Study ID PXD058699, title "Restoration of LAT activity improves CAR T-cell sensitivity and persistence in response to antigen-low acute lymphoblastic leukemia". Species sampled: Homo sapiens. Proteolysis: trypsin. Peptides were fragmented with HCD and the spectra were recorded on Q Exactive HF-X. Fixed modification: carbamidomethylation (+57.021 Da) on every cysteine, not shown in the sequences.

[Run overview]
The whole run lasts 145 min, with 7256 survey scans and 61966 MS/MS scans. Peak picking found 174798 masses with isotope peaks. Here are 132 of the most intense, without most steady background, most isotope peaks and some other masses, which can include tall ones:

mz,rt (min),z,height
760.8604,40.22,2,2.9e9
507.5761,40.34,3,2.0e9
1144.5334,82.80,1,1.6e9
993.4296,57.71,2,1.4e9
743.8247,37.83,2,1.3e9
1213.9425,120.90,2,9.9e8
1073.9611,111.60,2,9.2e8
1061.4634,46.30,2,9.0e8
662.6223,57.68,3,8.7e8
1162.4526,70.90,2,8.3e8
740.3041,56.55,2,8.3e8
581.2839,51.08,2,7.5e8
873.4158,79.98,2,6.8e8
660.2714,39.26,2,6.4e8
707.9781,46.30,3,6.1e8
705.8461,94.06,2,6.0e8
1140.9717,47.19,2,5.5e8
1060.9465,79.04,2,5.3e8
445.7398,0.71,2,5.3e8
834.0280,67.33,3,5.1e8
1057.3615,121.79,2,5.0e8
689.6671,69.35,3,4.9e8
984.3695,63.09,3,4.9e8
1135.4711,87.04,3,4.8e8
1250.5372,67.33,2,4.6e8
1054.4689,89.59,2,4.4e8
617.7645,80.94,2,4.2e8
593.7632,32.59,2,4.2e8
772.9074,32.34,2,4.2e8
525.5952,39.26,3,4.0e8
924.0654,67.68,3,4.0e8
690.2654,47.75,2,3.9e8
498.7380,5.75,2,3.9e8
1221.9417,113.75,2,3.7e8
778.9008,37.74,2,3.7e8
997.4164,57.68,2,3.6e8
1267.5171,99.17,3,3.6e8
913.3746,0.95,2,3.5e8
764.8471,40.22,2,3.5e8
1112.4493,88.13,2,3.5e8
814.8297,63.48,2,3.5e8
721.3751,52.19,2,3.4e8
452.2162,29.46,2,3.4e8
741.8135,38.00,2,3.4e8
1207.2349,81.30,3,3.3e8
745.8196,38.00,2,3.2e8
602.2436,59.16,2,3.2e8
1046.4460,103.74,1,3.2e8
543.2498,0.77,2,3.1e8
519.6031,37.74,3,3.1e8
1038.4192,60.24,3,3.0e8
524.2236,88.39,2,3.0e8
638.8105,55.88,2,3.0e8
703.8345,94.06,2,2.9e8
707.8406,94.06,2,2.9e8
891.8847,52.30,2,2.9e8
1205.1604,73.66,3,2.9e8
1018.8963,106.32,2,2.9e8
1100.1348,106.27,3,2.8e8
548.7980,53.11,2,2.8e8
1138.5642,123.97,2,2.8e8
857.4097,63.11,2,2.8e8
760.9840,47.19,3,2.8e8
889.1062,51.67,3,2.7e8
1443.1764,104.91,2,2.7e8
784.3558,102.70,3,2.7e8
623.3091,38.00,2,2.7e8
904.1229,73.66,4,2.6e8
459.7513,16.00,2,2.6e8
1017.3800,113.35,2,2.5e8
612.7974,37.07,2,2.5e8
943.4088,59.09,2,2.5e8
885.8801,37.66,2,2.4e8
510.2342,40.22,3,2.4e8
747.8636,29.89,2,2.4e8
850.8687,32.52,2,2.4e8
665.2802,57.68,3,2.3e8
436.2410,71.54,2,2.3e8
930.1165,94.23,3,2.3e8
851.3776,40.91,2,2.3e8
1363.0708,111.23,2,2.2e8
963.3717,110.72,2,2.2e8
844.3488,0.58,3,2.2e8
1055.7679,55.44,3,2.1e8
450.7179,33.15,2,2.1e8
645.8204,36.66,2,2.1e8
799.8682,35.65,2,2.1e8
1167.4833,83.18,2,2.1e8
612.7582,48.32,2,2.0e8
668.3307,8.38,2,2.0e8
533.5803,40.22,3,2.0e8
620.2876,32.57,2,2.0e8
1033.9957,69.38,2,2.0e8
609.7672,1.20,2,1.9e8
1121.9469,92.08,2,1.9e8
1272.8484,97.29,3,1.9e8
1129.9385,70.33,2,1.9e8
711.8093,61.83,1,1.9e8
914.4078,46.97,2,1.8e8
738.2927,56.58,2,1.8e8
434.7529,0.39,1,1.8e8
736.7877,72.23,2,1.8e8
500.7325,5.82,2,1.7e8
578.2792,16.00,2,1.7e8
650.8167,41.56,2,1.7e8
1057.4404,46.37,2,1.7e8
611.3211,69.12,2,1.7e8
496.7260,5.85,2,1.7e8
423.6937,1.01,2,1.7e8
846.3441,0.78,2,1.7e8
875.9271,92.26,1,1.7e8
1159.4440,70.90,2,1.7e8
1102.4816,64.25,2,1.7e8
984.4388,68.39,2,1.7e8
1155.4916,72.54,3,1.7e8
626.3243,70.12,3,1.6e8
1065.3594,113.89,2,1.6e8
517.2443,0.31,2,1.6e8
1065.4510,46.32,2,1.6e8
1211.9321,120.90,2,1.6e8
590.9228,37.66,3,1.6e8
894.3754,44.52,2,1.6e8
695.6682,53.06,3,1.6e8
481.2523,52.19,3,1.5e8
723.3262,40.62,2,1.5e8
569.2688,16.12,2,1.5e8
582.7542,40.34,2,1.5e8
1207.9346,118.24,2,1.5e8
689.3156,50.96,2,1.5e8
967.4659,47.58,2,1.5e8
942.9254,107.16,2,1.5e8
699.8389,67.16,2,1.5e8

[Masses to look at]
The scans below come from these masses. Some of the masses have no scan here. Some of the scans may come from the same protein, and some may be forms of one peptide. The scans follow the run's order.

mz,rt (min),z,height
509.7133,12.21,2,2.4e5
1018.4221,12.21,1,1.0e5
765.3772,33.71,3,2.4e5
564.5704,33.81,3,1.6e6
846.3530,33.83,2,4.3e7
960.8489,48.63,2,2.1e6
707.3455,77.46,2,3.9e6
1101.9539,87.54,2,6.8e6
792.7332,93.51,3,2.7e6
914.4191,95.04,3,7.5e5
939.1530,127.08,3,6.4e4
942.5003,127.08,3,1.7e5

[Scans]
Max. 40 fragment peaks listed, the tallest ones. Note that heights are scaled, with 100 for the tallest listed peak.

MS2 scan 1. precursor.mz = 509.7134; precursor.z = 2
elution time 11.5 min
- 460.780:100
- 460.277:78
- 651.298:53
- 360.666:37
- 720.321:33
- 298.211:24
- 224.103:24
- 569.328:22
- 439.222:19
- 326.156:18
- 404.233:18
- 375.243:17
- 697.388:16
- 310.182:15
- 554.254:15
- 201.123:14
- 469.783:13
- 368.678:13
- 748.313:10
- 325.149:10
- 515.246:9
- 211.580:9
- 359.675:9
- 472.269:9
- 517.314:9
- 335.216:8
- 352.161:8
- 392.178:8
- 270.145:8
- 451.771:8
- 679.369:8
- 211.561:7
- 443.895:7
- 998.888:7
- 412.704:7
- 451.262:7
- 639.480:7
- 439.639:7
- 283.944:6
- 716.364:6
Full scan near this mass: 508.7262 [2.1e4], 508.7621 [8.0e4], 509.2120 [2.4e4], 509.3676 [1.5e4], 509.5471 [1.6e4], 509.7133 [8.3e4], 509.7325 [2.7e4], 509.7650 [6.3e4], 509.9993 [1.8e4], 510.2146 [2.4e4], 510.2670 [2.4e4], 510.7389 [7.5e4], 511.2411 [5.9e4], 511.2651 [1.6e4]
Leading candidate: SLS(ph)PDEER(+6)
Confidence in the match: confident
Annotation:
310.182  y2
439.222  y3
554.254  y4
651.298  y5
326.156  y5²⁺
201.123  b2
720.321  y6-H3PO4
360.666  y6-H3PO4²⁺
270.145  b3-H3PO4

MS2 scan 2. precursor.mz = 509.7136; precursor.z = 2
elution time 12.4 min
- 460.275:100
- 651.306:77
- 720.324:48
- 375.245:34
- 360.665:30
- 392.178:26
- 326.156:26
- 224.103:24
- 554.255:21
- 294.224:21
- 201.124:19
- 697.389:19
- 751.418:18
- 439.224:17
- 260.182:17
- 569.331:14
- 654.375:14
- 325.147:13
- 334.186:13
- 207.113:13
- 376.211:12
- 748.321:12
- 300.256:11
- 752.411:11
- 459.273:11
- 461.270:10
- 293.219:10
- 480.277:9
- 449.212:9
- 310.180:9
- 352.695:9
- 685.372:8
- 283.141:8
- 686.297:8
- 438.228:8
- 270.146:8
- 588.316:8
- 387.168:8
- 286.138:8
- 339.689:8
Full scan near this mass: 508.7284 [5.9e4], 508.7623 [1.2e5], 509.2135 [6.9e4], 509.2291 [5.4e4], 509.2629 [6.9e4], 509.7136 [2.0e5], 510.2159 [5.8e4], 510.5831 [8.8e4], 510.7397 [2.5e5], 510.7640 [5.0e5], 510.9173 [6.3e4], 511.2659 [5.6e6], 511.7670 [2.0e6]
The same precursor as scan 1. The peaks in common include that scan's b2, y2, y3, y4, y5 and y5²⁺.
Leading candidate: SLS(ph)PDEER(+6)
Confidence in the match: confident
Annotation:
310.180  y2
439.224  y3
554.255  y4
651.306  y5
326.156  y5²⁺
201.124  b2
720.324  y6-H3PO4
360.665  y6-H3PO4²⁺
270.146  b3-H3PO4

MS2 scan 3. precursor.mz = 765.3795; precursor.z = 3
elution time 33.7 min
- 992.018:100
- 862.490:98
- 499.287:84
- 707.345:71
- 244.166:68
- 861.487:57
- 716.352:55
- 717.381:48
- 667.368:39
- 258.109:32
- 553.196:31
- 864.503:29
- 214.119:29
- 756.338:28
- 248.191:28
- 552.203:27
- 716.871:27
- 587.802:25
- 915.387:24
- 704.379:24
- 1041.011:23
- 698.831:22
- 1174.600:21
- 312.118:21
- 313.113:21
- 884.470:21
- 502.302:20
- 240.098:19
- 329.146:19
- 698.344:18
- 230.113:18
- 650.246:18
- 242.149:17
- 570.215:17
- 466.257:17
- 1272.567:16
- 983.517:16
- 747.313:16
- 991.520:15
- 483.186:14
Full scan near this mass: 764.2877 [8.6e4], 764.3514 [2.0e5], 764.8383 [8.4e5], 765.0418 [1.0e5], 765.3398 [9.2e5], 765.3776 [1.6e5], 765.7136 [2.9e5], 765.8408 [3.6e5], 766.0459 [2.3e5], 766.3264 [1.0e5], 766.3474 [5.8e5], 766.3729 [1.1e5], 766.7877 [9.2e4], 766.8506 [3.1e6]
Leading candidate: NVSQES(ph)LETK(+4)EEK(+4)PEETPK(+4)
Confidence in the match: doubtful
Other candidates: NVSQESLET(ph)K(+4)EEK(+4)PEETPK(+4), doubtful; NVSQESLETK(+4)EEK(+4)PEET(ph)PK(+4), doubtful
The peaks do not settle the modification site.
Annotation (first sequence):
248.191  y2
704.379  y6
1041.011  y17²⁺
214.119  b2
884.470  y15-H3PO4²⁺
992.018  y17-H3PO4²⁺

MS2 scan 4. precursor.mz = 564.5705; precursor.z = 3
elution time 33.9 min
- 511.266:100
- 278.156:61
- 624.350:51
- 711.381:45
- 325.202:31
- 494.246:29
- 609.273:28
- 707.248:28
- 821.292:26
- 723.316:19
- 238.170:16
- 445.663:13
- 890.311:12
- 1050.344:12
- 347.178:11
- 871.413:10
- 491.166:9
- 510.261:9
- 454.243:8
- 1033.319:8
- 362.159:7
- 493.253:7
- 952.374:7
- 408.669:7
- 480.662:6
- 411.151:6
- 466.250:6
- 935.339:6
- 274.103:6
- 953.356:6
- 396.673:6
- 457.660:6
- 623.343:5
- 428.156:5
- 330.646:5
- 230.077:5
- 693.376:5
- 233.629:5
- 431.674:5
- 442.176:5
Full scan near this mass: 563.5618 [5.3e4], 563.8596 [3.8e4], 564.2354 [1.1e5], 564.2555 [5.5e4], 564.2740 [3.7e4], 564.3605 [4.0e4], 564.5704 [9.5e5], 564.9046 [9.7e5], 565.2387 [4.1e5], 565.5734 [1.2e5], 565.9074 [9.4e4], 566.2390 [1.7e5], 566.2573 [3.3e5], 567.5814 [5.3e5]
Leading candidate: R(+6)DS(ph)FDNCSLGESSK(+4)
Confidence in the match: confident
Annotation:
238.170  y2
325.202  y3
454.243  y4
511.266  y5
624.350  y6
711.381  y7
871.413  y8
278.156  b2
707.248  b5
821.292  b6
411.151  b6²⁺
491.166  b7²⁺
493.253  y5-H2O
693.376  y7-H2O
347.178  b3-H3PO4
494.246  b4-H3PO4
609.273  b5-H3PO4
723.316  b6-H3PO4
362.159  b6-H3PO4²⁺
442.176  b7-H3PO4²⁺
1050.344  b8-H2O
230.077  internal DN
274.103  internal GES

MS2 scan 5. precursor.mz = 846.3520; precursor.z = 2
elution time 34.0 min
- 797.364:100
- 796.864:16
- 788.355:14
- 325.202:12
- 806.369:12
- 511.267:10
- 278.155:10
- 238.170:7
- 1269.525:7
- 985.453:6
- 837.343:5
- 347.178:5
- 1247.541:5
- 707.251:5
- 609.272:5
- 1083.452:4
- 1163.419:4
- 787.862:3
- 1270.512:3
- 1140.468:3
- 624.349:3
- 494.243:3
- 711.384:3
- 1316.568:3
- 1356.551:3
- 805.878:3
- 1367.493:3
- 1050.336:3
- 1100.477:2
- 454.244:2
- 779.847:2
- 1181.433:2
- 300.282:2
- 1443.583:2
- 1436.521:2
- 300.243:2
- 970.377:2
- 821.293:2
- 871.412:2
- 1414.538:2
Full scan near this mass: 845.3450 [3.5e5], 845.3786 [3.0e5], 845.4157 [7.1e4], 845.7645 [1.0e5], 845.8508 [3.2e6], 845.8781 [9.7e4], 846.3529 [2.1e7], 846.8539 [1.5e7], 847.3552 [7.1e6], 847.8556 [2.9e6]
The same neutral mass as scan 4, at another charge and at about the same time. Shared peaks include that scan's b6, y2, y3, y4, y5, y6, y7 and y8.
Leading candidate: R(+6)DS(ph)FDNCSLGESSK(+4)
Confidence in the match: confident
Annotation:
238.170  y2
325.202  y3
454.244  y4
511.267  y5
624.349  y6
711.384  y7
871.412  y8
985.453  y9
1100.477  y10
1247.541  y11
1414.538  y12
278.155  b2
707.251  b5
821.293  b6
1181.433  b9
1367.493  b11
1316.568  y12-H3PO4
347.178  b3-H3PO4
494.243  b4-H3PO4
609.272  b5-H3PO4
970.377  b8-H3PO4
1050.336  b8-H2O
1083.452  b9-H3PO4
1163.419  b9-H2O
1140.468  b10-H3PO4
1269.525  b11-H3PO4
1356.551  b12-H3PO4
1436.521  b12-H2O
1443.583  b13-H3PO4
797.364  precursor-H3PO4²⁺
837.343  precursor-H2O²⁺

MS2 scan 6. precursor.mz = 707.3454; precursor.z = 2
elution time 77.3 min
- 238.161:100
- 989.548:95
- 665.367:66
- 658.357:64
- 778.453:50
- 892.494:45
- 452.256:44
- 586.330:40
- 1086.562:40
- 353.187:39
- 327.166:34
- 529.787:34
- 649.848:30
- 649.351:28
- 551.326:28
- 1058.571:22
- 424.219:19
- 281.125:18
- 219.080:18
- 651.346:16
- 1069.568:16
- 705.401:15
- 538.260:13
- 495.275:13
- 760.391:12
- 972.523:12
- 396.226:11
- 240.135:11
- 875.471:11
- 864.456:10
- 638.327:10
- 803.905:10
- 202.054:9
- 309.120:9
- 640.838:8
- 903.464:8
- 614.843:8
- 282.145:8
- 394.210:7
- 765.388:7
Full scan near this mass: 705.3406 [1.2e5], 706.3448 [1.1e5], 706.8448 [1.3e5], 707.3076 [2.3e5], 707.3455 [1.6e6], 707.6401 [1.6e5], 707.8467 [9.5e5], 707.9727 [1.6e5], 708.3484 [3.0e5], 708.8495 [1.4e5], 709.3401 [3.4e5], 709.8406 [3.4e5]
Leading candidate: SGIS(ph)PNLNVVDGR(+6)
Confidence in the match: confident
Annotation:
238.161  y2
353.187  y3
452.256  y4
551.326  y5
665.367  y6
778.453  y7
892.494  y8
989.548  y9
495.275  y9²⁺
875.471  y8-NH3
972.523  y9-NH3
1058.571  y10-H3PO4
529.787  y10-H3PO4²⁺
586.330  y11-H3PO4²⁺
614.843  y12-H3PO4²⁺
240.135  b3-H2O
327.166  b4-H3PO4
424.219  b5-H3PO4
538.260  b6-H3PO4
651.346  b7-H3PO4
765.388  b8-H3PO4
864.456  b9-H3PO4
658.357  precursor-H3PO4²⁺

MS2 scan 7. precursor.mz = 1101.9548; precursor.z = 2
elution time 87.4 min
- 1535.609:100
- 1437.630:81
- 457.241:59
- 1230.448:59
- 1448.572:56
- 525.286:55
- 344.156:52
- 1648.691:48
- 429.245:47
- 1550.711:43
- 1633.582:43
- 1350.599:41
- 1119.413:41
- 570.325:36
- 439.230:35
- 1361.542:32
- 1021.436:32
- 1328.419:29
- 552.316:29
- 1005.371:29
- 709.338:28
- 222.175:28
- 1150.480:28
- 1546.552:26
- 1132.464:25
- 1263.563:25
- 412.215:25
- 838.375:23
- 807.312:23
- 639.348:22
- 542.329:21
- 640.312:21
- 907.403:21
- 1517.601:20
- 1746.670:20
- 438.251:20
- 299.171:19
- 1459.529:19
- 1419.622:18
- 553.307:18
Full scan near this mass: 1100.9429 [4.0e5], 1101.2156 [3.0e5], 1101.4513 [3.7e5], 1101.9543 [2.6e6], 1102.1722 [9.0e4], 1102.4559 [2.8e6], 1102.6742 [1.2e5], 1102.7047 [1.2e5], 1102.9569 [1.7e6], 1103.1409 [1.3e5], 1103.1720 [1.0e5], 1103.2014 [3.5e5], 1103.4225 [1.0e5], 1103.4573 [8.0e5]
Leading candidate: ASQGLLSSIENS(ph)ES(ph)DSSEAK(+4)
Confidence in the match: confident
Annotation:
222.175  y2
438.251  y4
525.286  y5
640.312  y6
807.312  y7
1459.529  y12
1546.552  y13
1633.582  y14
1746.670  y15
344.156  b4
457.241  b5
570.325  b6
709.338  y7-H3PO4
838.375  y8-H3PO4
1005.371  y9-H3PO4
1119.413  y10-H3PO4
1328.419  y11-H2O
1361.542  y12-H3PO4
1448.572  y13-H3PO4
1535.609  y14-H3PO4
1648.691  y15-H3PO4
439.230  b5-H2O
552.316  b6-H2O
639.348  b7-H2O
429.245  a5
542.329  a6
299.171  internal QGL

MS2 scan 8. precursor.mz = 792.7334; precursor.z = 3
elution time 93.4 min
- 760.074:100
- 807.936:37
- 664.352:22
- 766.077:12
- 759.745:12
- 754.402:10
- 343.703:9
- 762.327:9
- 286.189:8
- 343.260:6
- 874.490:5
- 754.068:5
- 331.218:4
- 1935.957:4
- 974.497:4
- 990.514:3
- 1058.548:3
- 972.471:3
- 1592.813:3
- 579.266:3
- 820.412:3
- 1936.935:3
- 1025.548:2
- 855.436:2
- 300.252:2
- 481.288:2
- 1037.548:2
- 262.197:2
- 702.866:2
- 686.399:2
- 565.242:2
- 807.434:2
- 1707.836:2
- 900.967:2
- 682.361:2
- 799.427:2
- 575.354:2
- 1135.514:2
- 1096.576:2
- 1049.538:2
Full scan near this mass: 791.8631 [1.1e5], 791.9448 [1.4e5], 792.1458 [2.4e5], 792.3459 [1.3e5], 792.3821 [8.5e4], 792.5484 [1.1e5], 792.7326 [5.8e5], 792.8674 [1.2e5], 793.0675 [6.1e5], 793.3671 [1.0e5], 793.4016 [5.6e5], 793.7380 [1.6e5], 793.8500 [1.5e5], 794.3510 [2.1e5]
Leading candidate: R(+6)VS(ph)FADPIYQAGLADDIDR(+6)R(+6)
Confidence in the match: confident
Annotation:
343.260  y2
286.189  y4²⁺
686.399  y5
343.703  y5²⁺
702.866  y12²⁺
807.936  y14²⁺
900.967  y16²⁺
974.497  y17²⁺
262.197  b2
762.327  b6
972.471  b8
855.436  y7-NH3
1025.548  y9-NH3
1096.576  y10-NH3
799.427  y14-NH3²⁺
1058.548  y19-H3PO4²⁺
331.218  b3-H3PO4
664.352  b6-H3PO4
874.490  b8-H3PO4
1037.548  b9-H3PO4
1592.813  b15-H3PO4
1707.836  b16-H3PO4
1935.957  b18-H3PO4
1049.538  b19-H3PO4²⁺
760.074  precursor-H3PO4³⁺

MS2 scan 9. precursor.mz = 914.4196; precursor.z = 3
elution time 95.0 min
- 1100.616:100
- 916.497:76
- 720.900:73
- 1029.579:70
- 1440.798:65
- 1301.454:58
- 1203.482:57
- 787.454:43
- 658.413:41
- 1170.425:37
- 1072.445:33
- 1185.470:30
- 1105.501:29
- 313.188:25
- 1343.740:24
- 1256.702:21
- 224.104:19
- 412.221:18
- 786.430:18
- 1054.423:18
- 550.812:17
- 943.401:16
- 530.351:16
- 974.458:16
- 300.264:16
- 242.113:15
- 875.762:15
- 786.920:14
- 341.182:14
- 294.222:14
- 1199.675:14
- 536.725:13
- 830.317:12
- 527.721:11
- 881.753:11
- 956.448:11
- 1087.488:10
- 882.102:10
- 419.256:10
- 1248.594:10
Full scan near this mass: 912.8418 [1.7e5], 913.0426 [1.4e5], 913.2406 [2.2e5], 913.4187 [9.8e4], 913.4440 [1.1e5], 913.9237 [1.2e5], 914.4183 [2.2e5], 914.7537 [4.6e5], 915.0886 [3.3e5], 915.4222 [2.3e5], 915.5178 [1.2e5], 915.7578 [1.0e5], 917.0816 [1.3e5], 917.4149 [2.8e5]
Leading candidate: R(+6)QES(ph)SSS(ph)LEMPSGVALEEGAHVLR(+6)
Confidence in the match: doubtful
Other candidates: R(+6)QESS(ph)SS(ph)LEMPSGVALEEGAHVLR(+6), doubtful; R(+6)QESSS(ph)S(ph)LEMPSGVALEEGAHVLR(+6), doubtful; R(+6)QES(ph)SS(ph)SLEMPSGVALEEGAHVLR(+6), doubtful
The peaks do not settle the modification site.
Annotation (first sequence):
294.222  y2
530.351  y4
658.413  y6
787.454  y7
916.497  y8
1029.579  y9
1100.616  y10
550.812  y10²⁺
1199.675  y11
1256.702  y12
1343.740  y13
1440.798  y14
720.900  y14²⁺
786.430  y15²⁺
1170.425  b9
1301.454  b10
830.317  b7-H3PO4
943.401  b8-H3PO4
1072.445  b9-H3PO4
536.725  b9-H3PO4²⁺
1203.482  b10-H3PO4
881.753  precursor-H3PO4³⁺
224.104  internal PSG-H2O
242.113  internal PSG
341.182  internal PSGV
412.221  internal PSGVA

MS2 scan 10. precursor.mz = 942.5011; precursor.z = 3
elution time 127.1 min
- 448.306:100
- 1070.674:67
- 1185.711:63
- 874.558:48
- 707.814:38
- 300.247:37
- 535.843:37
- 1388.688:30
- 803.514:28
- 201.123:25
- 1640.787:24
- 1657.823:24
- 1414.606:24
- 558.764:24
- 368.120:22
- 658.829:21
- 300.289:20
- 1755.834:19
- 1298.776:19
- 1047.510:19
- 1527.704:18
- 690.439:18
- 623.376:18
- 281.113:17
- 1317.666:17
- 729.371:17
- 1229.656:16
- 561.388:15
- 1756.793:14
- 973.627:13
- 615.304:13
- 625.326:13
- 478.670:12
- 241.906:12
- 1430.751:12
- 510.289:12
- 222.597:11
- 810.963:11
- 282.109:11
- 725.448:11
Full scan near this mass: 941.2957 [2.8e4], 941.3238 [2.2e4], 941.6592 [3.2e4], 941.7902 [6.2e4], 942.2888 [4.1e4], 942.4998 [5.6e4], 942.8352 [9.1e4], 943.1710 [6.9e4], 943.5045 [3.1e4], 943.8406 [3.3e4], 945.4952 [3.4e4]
Leading candidate: SLS(ph)PDEER(+6)LVSDIIDPVALEIPLSK(+4)
Confidence in the match: fairly confident
Annotation:
448.306  y4
561.388  y5
690.439  y6
803.514  y7
874.558  y8
973.627  y9
1070.674  y10
535.843  y10²⁺
1185.711  y11
1298.776  y12
201.123  b2
368.120  b3
1414.606  b12
707.814  b12²⁺
1527.704  b13
1640.787  b14
1755.834  b15
658.829  b12-H3PO4²⁺
1657.823  b15-H3PO4
510.289  internal PVALE
623.376  internal PVALEI

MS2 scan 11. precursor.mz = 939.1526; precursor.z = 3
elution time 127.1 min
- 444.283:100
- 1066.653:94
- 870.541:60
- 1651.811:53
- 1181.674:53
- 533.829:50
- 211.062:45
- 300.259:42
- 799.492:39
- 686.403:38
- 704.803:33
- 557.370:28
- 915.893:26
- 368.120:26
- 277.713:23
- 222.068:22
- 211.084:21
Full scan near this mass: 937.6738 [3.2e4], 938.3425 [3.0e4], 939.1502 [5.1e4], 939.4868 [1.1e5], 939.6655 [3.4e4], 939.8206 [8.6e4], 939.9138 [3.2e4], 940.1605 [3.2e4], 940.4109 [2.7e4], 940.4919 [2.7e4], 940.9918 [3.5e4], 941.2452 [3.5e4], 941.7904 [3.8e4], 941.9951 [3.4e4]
Leading candidate: SLS(ph)PDEERLVSDIIDPVALEIPLSK
Confidence in the match: tentative
Other candidates: S(ph)LSPDEERLVSDIIDPVALEIPLSK, doubtful
The peaks do not settle the modification site.
Annotation (first sequence):
444.283  y4
557.370  y5
686.403  y6
799.492  y7
870.541  y8
1066.653  y10
533.829  y10²⁺
1181.674  y11
368.120  b3
704.803  b12²⁺
1651.811  b15-H3PO4

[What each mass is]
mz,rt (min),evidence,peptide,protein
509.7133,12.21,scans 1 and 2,SLS(ph)PDEER(+6),RIF1
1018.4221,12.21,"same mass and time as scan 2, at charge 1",SLS(ph)PDEER(+6),RIF1
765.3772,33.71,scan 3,NVSQES(ph)LETK(+4)EEK(+4)PEETPK(+4) (only a guess),"RIF1, if the peptide is right"
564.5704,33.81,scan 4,R(+6)DS(ph)FDNCSLGESSK(+4),RIF1
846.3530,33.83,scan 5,R(+6)DS(ph)FDNCSLGESSK(+4),RIF1
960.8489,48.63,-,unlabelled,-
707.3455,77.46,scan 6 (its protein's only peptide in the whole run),SGIS(ph)PNLNVVDGR(+6),SASS6 (rests on one peptide)
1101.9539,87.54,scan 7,ASQGLLSSIENS(ph)ES(ph)DSSEAK(+4),RIF1
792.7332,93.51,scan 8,R(+6)VS(ph)FADPIYQAGLADDIDR(+6)R(+6),RIF1
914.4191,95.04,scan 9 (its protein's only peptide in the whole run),R(+6)QES(ph)SSS(ph)LEMPSGVALEEGAHVLR(+6) (only a guess),"TRAPPC10, if the peptide is right (rests on one peptide)"
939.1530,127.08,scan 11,SLS(ph)PDEERLVSDIIDPVALEIPLSK (site uncertain),RIF1
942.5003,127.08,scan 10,SLS(ph)PDEER(+6)LVSDIIDPVALEIPLSK(+4),RIF1

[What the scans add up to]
- Scans 1, 2, 4, 5, 7, 8, 10 and 11: 5 peptides of Telomere-associated protein RIF1 (RIF1, Q5UIP0). These scans cover residues 1541-1560, 1686-1699, 2203-2222 and 2391-2415 of its 2472 residues. Scan 3 may belong here too.